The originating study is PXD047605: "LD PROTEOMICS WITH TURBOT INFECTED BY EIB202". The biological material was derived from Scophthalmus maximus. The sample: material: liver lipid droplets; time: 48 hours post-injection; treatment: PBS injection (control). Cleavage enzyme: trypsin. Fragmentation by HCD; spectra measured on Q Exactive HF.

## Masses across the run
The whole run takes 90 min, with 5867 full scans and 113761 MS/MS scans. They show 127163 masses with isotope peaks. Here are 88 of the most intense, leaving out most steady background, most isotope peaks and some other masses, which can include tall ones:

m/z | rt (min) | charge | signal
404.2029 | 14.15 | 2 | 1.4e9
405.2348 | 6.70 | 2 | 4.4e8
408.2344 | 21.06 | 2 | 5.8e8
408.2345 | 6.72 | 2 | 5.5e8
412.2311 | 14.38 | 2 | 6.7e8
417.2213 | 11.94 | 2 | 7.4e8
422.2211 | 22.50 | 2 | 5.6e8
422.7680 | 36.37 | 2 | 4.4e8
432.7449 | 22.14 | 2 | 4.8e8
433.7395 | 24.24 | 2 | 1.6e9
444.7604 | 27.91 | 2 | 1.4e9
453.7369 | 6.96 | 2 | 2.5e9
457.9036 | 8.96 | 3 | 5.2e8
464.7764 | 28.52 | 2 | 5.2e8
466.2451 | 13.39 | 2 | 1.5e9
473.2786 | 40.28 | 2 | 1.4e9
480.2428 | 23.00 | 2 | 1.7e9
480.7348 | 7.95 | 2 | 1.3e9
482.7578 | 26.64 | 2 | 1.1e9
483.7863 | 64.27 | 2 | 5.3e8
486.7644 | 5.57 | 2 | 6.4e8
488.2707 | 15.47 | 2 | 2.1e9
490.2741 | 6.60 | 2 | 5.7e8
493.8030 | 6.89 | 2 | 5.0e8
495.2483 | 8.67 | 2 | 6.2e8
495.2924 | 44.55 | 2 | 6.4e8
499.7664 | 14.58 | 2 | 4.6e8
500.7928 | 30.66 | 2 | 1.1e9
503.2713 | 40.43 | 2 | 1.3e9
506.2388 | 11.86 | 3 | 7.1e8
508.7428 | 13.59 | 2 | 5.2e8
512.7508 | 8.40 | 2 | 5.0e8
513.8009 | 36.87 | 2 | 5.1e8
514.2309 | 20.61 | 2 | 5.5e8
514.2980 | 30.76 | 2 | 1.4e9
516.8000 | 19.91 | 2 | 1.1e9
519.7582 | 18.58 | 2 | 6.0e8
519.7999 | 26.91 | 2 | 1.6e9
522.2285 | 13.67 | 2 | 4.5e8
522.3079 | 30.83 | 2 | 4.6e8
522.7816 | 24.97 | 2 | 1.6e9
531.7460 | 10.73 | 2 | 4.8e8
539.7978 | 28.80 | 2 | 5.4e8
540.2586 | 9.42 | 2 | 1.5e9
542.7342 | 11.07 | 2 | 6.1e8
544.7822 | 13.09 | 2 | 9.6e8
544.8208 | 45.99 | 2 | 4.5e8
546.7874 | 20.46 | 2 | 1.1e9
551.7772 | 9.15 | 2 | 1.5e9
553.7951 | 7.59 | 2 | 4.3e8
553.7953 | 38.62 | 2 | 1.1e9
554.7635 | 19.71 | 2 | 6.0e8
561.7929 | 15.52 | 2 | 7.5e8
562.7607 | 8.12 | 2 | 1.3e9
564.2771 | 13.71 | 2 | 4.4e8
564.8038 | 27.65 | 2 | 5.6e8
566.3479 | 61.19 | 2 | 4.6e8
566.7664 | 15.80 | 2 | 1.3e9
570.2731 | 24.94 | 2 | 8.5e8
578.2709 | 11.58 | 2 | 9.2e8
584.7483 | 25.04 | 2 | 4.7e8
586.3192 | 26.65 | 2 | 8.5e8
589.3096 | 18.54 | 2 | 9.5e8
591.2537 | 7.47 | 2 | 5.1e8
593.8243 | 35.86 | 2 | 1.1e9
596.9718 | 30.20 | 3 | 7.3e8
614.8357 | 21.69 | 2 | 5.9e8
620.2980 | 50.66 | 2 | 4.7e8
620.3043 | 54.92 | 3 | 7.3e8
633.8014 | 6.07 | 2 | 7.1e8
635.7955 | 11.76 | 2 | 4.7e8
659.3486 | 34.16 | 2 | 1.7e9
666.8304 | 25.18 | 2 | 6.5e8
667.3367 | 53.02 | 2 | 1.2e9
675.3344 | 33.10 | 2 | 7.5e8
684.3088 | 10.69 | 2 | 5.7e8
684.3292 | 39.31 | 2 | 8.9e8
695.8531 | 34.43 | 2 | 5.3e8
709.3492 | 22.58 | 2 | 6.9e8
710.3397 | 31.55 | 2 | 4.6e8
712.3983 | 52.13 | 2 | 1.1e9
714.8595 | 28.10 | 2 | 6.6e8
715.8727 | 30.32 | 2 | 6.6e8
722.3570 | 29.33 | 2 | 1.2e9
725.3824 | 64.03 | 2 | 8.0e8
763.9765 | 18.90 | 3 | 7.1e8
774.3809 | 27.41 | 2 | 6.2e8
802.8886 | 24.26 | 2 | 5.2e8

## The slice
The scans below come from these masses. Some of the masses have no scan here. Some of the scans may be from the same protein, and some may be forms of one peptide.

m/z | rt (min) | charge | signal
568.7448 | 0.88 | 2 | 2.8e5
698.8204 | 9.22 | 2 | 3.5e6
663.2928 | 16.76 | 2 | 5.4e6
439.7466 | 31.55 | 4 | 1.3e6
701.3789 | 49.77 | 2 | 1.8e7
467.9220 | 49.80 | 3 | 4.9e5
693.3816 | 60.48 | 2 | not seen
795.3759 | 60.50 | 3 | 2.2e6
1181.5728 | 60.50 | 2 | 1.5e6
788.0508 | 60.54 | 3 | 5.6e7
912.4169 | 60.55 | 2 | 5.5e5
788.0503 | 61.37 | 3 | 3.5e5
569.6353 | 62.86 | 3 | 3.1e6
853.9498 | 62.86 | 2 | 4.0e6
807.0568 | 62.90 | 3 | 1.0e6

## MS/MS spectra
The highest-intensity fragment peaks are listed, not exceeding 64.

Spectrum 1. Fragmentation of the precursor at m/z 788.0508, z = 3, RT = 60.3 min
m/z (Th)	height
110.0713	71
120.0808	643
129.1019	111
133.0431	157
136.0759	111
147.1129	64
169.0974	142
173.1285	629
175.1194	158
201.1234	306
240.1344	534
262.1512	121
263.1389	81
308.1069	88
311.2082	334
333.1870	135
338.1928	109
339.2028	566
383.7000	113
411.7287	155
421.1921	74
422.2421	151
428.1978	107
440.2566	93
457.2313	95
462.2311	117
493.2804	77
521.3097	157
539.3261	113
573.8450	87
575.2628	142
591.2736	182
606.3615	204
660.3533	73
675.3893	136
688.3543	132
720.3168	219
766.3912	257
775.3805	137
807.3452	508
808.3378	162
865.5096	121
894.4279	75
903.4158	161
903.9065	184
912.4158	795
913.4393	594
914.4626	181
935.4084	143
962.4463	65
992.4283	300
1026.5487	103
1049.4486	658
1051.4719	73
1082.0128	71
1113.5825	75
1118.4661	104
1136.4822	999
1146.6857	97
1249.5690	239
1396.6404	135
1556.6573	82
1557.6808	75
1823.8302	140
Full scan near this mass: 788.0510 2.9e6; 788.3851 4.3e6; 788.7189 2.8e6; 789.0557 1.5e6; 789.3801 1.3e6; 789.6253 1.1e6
Annotation:
imm F 120.0808
imm C(cam) 133.0431
internal-PA 169.0974
a2 173.1285
y1 175.1194
b2 201.1234
internal-PAA 240.1344
y2 262.1512
internal-C[+57.0215]F 308.1069
y3 333.1870
internal-VPAA 339.2028
internal-IC[+57.0215]F 421.1921
b5-H2O 422.2421
internal-PGIC[+57.0215] 428.1978
b5 440.2566
y4 462.2311
internal-PAAVPG 493.2804
b6-H2O 521.3097
b6 539.3261
internal-PGIC[+57.0215]F 575.2628
y5 591.2736
b8-H2O 675.3893
internal-PGIC[+57.0215]FL 688.3543
y6 720.3168
y7 807.3452
y17-H2O^2 903.4158
y17-NH3^2 903.9065
y17^2 912.4158
y8 935.4084
y9 992.4283
y10 1049.4486
b11 1113.5825
y11-H2O 1118.4661
y11 1136.4822
y12 1249.5690
y13 1396.6404
y14 1556.6573
y17 1823.8302
Putative peptide: TVPAAVPGIC[+57.0215]FLSGGQSEEEASR
Probability correct: 99%
Protein: Fructose-bisphosphate aldolase (F2P81_007623, A0A6A4T4X9)

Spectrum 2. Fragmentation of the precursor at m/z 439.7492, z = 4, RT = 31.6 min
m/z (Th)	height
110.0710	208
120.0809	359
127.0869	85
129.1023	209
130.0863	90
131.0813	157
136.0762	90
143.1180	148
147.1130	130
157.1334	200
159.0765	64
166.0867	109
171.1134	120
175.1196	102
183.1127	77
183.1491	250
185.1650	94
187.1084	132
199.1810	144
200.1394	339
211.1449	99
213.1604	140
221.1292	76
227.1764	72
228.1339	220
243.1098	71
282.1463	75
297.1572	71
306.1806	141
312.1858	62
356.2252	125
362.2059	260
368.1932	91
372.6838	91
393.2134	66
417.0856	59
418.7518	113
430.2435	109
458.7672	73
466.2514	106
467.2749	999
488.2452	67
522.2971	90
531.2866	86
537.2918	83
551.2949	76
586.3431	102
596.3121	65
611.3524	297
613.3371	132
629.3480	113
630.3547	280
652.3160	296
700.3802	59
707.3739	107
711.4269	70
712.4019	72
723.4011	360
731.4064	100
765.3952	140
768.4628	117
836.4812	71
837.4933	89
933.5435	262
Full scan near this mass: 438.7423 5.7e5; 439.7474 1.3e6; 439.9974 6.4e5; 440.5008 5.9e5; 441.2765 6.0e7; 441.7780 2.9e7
Annotation:
imm H 110.0710
y1-H2O 129.1023
y1-NH3 130.0863
internal-SA-CO 131.0813
y1 147.1130
internal-SA 159.0765
internal-PL-CO 183.1491
a2 200.1394
internal-PL 211.1449
b2 228.1339
internal-AIN[-17.0265] 282.1463
b3-H2O 297.1572
y5^2 362.2059
b4-H2O 368.1932
y6^2 418.7518
y3 430.2435
y7-NH3^2 458.7672
y7^2 467.2749
b14^3 537.2918
y4 586.3431
b6 596.3121
y10^2 629.3480
b13^2 712.4019
y5 723.4011
y6 836.4812
y7 933.5435
Putative peptide: NLSAIN[-17.0265]QVPLHRPWK
Probability correct: 50%
Other contenders: NLSAINQ[-17.0265]VPLHRPWK, probability 25%
The peaks do not settle the modification site.
Protein: Fructose-bisphosphate aldolase (F2P81_007623, A0A6A4T4X9), if the peptide is right

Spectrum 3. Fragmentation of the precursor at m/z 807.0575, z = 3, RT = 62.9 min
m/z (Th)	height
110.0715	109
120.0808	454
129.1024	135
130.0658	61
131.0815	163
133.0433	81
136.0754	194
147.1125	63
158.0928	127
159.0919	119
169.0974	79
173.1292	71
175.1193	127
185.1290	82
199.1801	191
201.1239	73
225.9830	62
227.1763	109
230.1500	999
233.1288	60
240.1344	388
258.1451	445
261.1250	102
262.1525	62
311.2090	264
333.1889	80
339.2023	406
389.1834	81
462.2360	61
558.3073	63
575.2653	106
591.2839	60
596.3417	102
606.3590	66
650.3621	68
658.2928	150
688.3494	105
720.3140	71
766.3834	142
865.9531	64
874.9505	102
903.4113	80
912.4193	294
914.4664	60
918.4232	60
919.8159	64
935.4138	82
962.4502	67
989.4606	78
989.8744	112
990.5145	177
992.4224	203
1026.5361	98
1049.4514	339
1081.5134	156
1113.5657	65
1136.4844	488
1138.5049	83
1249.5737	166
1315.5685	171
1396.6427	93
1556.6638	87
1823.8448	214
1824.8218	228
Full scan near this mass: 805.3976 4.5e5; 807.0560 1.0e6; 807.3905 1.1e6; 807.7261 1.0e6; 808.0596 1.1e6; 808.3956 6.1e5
Compared with scan 1, the neutral mass is about 57.02 Da heavier. The peaks in common include that scan's y9, y10, y11, y12, y13, y14, y17 and y17^2. Shifted by that mass: scan 1's b2 to 258.1451, b6 to 596.3417.
Annotation:
imm F 120.0808
a1 131.0815
imm C(cam) 133.0433
y1-NH3 158.0928
internal-PA 169.0974
internal-LS-CO 173.1292
y1 175.1193
internal-LS 201.1239
a2 230.1500
b2-H2O 240.1344
b2 258.1451
y2 262.1525
y3 333.1889
internal-VPAA 339.2023
y4 462.2360
internal-PGIC[+57.0215]F 575.2653
y5 591.2839
b6 596.3417
internal-PGIC[+57.0215]FL 688.3494
y6 720.3140
y17-H2O^2 903.4113
y17^2 912.4193
y8 935.4138
y9 992.4224
y10 1049.4514
y21^2 1081.5134
y11 1136.4844
y12 1249.5737
y13 1396.6427
y14 1556.6638
y17 1823.8448
Putative peptide: [+57.0215]-TVPAAVPGIC[+57.0215]FLSGGQSEEEASR
Probability correct: 60%
Protein: Fructose-bisphosphate aldolase (F2P81_007623, A0A6A4T4X9), if the peptide is right

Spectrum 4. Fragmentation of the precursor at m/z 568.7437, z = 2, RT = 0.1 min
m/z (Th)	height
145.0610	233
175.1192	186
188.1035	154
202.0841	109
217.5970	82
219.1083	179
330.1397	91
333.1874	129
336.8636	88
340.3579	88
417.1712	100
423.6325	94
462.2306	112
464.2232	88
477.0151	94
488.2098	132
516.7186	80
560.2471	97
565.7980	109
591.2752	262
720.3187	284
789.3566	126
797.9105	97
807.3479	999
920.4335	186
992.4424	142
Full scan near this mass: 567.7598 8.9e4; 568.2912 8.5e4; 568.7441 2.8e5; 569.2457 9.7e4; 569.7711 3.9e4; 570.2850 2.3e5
Relative to scan 1, the neutral mass is about 1225.66 Da lighter. Recurring here: that scan's y1, y3, y4, y5, y6, y7 and y9.
Annotation:
b2 145.0610
y1 175.1192
b3 202.0841
b4 330.1397
y3 333.1874
b5 417.1712
y4 462.2306
y9-NH3^2 488.2098
y10-NH3^2 516.7186
y5 591.2752
y6 720.3187
y7 807.3479
y9 992.4424
Putative peptide: SGGQSEEEASR
Probability correct: 99%
Protein: Fructose-bisphosphate aldolase (F2P81_007623, A0A6A4T4X9)

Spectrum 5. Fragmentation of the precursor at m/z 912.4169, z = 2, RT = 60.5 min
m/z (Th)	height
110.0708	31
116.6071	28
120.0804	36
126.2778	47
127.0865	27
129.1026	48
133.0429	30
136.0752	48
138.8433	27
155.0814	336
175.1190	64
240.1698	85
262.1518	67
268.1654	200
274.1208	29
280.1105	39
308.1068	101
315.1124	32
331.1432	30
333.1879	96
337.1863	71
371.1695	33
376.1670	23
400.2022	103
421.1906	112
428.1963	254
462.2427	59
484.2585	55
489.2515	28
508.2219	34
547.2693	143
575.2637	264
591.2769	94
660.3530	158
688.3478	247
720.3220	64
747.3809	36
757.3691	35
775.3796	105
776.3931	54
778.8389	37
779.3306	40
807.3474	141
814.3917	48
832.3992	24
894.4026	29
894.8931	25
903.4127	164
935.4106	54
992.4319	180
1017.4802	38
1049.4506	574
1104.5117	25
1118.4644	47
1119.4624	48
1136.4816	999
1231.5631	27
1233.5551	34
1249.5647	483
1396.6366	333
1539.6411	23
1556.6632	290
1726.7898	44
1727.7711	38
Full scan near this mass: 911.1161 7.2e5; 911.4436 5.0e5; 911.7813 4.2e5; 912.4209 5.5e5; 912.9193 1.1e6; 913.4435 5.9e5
Relative to scan 1, this peptide measures about 538.31 Da lighter. Shared peaks include scan 1's y7, y8, y9, y10, y11, y12, y13 and y14. Shifted by that mass: scan 1's b11 to 575.2637 (b5 here).
Annotation:
imm F 120.0804
a2 127.0865
imm C(cam) 133.0429
b2 155.0814
y1 175.1190
a3 240.1698
y2 262.1518
b3 268.1654
internal-IC[+57.0215] 274.1208
internal-C[+57.0215]F-CO 280.1105
internal-C[+57.0215]F 308.1068
internal-GIC[+57.0215] 331.1432
y3 333.1879
a4 400.2022
internal-IC[+57.0215]F 421.1906
b4 428.1963
internal-C[+57.0215]FLS 508.2219
a5 547.2693
b5 575.2637
y5 591.2769
a6 660.3530
b6 688.3478
y6 720.3220
a7 747.3809
b7-H2O 757.3691
b7 775.3796
y14^2 778.8389
y7 807.3474
b8-H2O 814.3917
b8 832.3992
precursor-H2O^2 903.4127
y8 935.4106
y9 992.4319
b10 1017.4802
y10 1049.4506
b11 1104.5117
y11-H2O 1118.4644
y11-NH3 1119.4624
y11 1136.4816
y12-H2O 1231.5631
b12 1233.5551
y12 1249.5647
y13 1396.6366
y14-NH3 1539.6411
y14 1556.6632
Putative peptide: PGIC[+57.0215]FLSGGQSEEEASR
Probability correct: 99%
Protein: Fructose-bisphosphate aldolase (F2P81_007623, A0A6A4T4X9)

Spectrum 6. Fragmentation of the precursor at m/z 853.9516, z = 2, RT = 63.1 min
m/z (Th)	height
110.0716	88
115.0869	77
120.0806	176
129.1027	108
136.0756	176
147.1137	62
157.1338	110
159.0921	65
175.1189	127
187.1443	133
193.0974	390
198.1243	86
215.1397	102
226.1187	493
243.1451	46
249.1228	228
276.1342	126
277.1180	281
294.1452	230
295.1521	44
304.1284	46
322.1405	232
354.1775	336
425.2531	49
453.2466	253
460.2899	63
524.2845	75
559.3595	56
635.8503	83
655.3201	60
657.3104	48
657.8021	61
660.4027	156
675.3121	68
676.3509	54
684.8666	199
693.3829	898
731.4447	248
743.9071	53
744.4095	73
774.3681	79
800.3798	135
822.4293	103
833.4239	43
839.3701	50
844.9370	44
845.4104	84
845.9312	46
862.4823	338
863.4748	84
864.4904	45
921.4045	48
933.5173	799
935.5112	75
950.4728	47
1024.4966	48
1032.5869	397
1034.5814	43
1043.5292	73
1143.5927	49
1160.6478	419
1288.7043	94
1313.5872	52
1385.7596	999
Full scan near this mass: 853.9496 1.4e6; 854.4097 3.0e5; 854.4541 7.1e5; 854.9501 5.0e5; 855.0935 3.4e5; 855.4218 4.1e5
Annotation:
imm Y 136.0756
y1 175.1189
a1 193.0974
internal-PQ-CO 198.1243
internal-PQ 226.1187
a2 294.1452
b2-H2O 304.1284
b2 322.1405
internal-PQQ 354.1775
internal-PQQV 453.2466
y4 460.2899
internal-PQQVA 524.2845
y5 559.3595
y12-H2O^2 635.8503
internal-PQQVAM 655.3201
y6 660.4027
b5 675.3121
y13-NH3^2 684.8666
y13^2 693.3829
y7 731.4447
y14^2 743.9071
y14^2 13C 744.4095
precursor-H2O^2 844.9370
b7 845.4104
y8 862.4823
y9 933.5173
y10 1032.5869
y11 1160.6478
y12 1288.7043
y13 1385.7596
Putative peptide: [+57.0215]-YTPQQVAMATVTALR
Probability correct: 85%
Protein: Fructose-bisphosphate aldolase (F2P81_007623, A0A6A4T4X9)

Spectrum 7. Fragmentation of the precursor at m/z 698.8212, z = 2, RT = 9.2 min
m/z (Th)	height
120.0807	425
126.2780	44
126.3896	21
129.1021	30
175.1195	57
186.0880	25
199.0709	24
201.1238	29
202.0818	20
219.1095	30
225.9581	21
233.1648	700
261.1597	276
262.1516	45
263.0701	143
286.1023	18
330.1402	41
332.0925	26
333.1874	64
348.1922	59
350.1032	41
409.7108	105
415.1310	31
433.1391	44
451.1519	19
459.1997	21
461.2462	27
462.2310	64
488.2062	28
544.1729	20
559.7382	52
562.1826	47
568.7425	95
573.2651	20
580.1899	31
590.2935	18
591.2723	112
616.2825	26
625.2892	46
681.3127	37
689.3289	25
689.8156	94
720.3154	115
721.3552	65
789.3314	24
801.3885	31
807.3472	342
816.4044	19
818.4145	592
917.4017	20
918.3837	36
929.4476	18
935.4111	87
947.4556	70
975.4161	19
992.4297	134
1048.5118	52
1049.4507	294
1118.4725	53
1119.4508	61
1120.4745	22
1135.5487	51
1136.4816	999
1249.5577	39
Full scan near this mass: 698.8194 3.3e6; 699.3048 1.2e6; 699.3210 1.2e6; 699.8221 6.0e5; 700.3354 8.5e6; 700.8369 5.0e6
Against scan 4, the neutral mass is about 260.15 Da heavier. Recurring here: scan 4's y1, y3, y5, y6, y7 and y9. Shifted by that mass: scan 4's b3 to 462.2310 (b5 here), b4 to 590.2935 (b6 here).
Annotation:
imm F 120.0807
y1 175.1195
internal-GQ 186.0880
internal-LS 201.1238
internal-SGG 202.0818
a2 233.1648
b2 261.1597
y2 262.1516
internal-SGGQ 330.1402
y3 333.1874
b3 348.1922
y8-H2O^2 459.1997
b5 462.2310
y9-NH3^2 488.2062
y11-H2O^2 559.7382
y11^2 568.7425
b6-NH3 573.2651
b6 590.2935
y5 591.2723
y12-H2O^2 616.2825
y12^2 625.2892
precursor-H2O^2 689.8156
y6 720.3154
y7 807.3472
b9-H2O 917.4017
b9-NH3 918.3837
b9 935.4111
y9 992.4297
y10 1049.4507
b11-NH3 1118.4725
y11-NH3 1119.4508
y11 1136.4816
y12 1249.5577
Putative peptide: FLSGGQSEEEASR
Probability correct: 99%
Protein: Fructose-bisphosphate aldolase (F2P81_007623, A0A6A4T4X9)

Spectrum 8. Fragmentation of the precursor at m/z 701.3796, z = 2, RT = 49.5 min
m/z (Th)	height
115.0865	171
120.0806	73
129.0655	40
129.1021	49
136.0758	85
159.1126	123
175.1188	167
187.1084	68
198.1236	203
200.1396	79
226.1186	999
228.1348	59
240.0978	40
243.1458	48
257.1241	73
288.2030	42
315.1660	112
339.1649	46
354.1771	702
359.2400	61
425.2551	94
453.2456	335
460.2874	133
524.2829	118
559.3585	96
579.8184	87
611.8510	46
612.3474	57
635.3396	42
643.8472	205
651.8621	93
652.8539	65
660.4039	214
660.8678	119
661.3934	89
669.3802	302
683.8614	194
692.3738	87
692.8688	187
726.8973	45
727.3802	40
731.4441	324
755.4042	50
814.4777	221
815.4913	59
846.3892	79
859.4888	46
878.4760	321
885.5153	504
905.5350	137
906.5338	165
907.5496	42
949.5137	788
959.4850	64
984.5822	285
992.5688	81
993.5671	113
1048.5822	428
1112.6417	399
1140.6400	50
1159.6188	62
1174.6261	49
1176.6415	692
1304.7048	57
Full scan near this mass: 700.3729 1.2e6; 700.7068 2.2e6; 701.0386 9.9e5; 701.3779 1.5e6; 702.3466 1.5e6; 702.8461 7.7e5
Against scan 6, the neutral mass is about 305.14 Da lighter. Shared peaks include scan 6's y1, y4, y5, y6 and y7.
Annotation:
y1 175.1188
a2 198.1236
internal-QV-CO 200.1396
b2 226.1186
internal-QV 228.1348
internal-QQ 257.1241
y2 288.2030
b3 354.1771
y3 359.2400
b4 453.2456
y4 460.2874
b5 524.2829
y5 559.3585
y11-H2O^2 579.8184
y12-H2O^2 643.8472
y12^2 652.8539
y6 660.4039
precursor-CH4SO^2 669.3802
precursor-H2O^2 692.3738
precursor-NH3^2 692.8688
y7 731.4441
y8-CH4SO 814.4777
y8 878.4760
y9-CH4SO 885.5153
y9 949.5137
y10-CH4SO 984.5822
y10 1048.5822
y11-CH4SO 1112.6417
y11-NH3 1159.6188
y11 1176.6415
y12 1304.7048
Putative peptide: PQQVAM[+15.9949]ATVTALR
Probability correct: 99%
Protein: Fructose-bisphosphate aldolase (F2P81_007623, A0A6A4T4X9)

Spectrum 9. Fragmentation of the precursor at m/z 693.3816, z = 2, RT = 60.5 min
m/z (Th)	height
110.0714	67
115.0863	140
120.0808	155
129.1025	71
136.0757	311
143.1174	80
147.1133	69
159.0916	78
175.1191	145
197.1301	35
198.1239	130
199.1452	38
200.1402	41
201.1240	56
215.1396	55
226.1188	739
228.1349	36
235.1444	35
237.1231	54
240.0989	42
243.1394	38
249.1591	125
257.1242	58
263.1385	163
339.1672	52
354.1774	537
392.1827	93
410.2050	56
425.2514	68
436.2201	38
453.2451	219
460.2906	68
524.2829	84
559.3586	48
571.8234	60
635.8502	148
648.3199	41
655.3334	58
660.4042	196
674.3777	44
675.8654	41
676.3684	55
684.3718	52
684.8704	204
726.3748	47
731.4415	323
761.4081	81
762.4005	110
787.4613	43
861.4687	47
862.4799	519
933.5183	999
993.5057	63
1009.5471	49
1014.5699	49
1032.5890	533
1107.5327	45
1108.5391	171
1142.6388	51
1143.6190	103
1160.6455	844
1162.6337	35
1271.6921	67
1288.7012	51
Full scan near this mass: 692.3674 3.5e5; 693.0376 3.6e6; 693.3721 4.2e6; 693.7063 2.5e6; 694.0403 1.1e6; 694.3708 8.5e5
Against scan 8, this peptide measures about 16.00 Da lighter. Recurring here: that scan's b3, b4, b5, y1, y4, y5, y6 and y7. Moved by the same mass: that scan's y8 to 862.4799, y9 to 933.5183, y10 to 1032.5890, y11 to 1160.6455, y12 to 1288.7012.
Annotation:
y1 175.1191
a2 198.1239
internal-QV-CO 200.1402
internal-TV 201.1240
b2 226.1188
internal-QV 228.1349
internal-QQ 257.1242
b3 354.1774
a4 425.2514
b4-NH3 436.2201
b4 453.2451
y4 460.2906
b5 524.2829
y5 559.3586
y11-H2O^2 571.8234
y12-H2O^2 635.8502
y6 660.4042
precursor-H2O^2 684.3718
precursor-NH3^2 684.8704
y7 731.4415
y8 862.4799
y9 933.5183
y10-H2O 1014.5699
y10 1032.5890
y11-H2O 1142.6388
y11-NH3 1143.6190
y11 1160.6455
y12 1288.7012
Putative peptide: PQQVAMATVTALR
Probability correct: 99%
Protein: Fructose-bisphosphate aldolase (F2P81_007623, A0A6A4T4X9)

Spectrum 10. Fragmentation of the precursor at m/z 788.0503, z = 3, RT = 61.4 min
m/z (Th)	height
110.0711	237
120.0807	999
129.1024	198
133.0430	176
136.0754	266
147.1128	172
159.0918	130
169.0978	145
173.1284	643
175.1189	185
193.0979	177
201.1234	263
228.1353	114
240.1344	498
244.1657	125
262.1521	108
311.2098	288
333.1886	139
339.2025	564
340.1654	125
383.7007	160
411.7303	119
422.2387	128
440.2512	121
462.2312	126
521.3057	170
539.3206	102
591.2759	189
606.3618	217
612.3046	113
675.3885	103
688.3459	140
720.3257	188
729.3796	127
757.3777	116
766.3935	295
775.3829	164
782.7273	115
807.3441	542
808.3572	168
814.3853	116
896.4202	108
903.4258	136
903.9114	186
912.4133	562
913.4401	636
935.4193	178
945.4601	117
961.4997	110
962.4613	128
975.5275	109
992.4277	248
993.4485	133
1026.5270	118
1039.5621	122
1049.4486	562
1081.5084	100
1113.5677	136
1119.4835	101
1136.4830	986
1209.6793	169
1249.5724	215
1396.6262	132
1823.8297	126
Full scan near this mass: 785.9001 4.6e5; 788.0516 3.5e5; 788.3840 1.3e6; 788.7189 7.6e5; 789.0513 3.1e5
The same precursor as scan 1. The peaks in common include scan 1's y8, y9, y10, y11, y12, y13, y17 and y17^2.
Annotation:
imm F 120.0807
imm C(cam) 133.0430
internal-PA 169.0978
a2 173.1284
y1 175.1189
b2 201.1234
internal-PAA 240.1344
y2 262.1521
y3 333.1886
internal-VPAA 339.2025
b5-H2O 422.2387
b5 440.2512
y4 462.2312
b6-H2O 521.3057
b6 539.3206
y5 591.2759
b8-H2O 675.3885
internal-PGIC[+57.0215]FL 688.3459
y6 720.3257
y7 807.3441
y17-H2O^2 903.4258
y17-NH3^2 903.9114
y17^2 912.4133
y8 935.4193
y9 992.4277
y10 1049.4486
y21^2 1081.5084
b11 1113.5677
y11 1136.4830
y12 1249.5724
y13 1396.6262
y17 1823.8297
Putative peptide: TVPAAVPGIC[+57.0215]FLSGGQSEEEASR
Probability correct: 99%
Protein: Fructose-bisphosphate aldolase (F2P81_007623, A0A6A4T4X9)

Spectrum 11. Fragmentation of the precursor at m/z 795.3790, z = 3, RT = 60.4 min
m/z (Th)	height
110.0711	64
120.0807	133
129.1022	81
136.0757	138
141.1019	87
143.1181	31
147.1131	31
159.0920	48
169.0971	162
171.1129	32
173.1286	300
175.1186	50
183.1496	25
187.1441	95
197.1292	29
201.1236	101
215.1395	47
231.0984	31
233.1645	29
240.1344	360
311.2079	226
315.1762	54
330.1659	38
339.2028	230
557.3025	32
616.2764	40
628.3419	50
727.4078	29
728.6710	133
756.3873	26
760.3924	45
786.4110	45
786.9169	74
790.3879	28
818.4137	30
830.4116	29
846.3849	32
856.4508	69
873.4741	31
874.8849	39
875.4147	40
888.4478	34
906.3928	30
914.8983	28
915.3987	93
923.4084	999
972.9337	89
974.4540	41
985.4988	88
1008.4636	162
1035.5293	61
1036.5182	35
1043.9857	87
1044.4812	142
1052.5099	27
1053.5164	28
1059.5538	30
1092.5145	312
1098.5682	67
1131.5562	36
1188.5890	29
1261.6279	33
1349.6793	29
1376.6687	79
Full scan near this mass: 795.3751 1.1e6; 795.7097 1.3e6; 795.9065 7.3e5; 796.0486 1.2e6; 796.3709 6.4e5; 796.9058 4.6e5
Annotation:
imm F 120.0807
internal-PA-CO 141.1019
internal-AV-CO 143.1181
internal-PA 169.0971
internal-AV 171.1129
a2 173.1286
y1 175.1186
internal-VP 197.1292
b2 201.1236
internal-PAA 240.1344
y3-H2O 315.1762
internal-VPAA 339.2028
y21^3 728.6710
y15^2 846.3849
y16^2 874.8849
y17-NH3^2 914.8983
y17^2 923.4084
y18^2 972.9337
y19^2 1008.4636
y20^2 1043.9857
y20^2 13C 1044.4812
y21^2 1092.5145
Putative peptide: TVPAAVPGIC[+57.0215]FLSGGQSEEEASR and a sodium ion in place of a proton (+21.982 Da), position not fixed by the fragments
Probability correct: 35%
Protein: Fructose-bisphosphate aldolase (F2P81_007623, A0A6A4T4X9), if the peptide is right

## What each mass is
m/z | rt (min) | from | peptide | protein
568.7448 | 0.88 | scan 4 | SGGQSEEEASR | Fructose-bisphosphate aldolase (A0A6A4T4X9)
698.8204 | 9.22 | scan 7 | FLSGGQSEEEASR | Fructose-bisphosphate aldolase (A0A6A4T4X9)
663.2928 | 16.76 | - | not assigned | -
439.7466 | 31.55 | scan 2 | NLSAIN[-17.0265]QVPLHRPWK (only a guess) | Fructose-bisphosphate aldolase (A0A6A4T4X9), if the peptide is right
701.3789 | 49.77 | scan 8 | PQQVAM[+15.9949]ATVTALR | Fructose-bisphosphate aldolase (A0A6A4T4X9)
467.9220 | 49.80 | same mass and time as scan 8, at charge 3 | PQQVAM[+15.9949]ATVTALR | Fructose-bisphosphate aldolase (A0A6A4T4X9)
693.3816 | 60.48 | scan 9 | PQQVAMATVTALR | Fructose-bisphosphate aldolase (A0A6A4T4X9)
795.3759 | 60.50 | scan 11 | TVPAAVPGIC[+57.0215]FLSGGQSEEEASR and a sodium ion in place of a proton (+21.982 Da), position not fixed by the fragments (only a guess) | Fructose-bisphosphate aldolase (A0A6A4T4X9), if the peptide is right
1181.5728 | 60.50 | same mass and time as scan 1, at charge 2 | TVPAAVPGIC[+57.0215]FLSGGQSEEEASR | Fructose-bisphosphate aldolase (A0A6A4T4X9)
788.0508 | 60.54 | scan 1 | TVPAAVPGIC[+57.0215]FLSGGQSEEEASR | Fructose-bisphosphate aldolase (A0A6A4T4X9)
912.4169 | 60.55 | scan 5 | PGIC[+57.0215]FLSGGQSEEEASR | Fructose-bisphosphate aldolase (A0A6A4T4X9)
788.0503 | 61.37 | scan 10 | TVPAAVPGIC[+57.0215]FLSGGQSEEEASR | Fructose-bisphosphate aldolase (A0A6A4T4X9)
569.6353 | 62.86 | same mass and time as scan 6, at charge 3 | [+57.0215]-YTPQQVAMATVTALR | Fructose-bisphosphate aldolase (A0A6A4T4X9)
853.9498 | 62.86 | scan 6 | [+57.0215]-YTPQQVAMATVTALR | Fructose-bisphosphate aldolase (A0A6A4T4X9)
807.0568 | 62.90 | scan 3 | [+57.0215]-TVPAAVPGIC[+57.0215]FLSGGQSEEEASR (uncertain) | Fructose-bisphosphate aldolase (A0A6A4T4X9), if the peptide is right

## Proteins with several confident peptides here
- Scans 1, 4, 5, 6, 7, 8, 9 and 10: 6 peptides of Fructose-bisphosphate aldolase (F2P81_007623, A0A6A4T4X9). These scans cover residues 268-282 and 284-306 of its 388 residues. Scans 2, 3 and 11 may belong here too.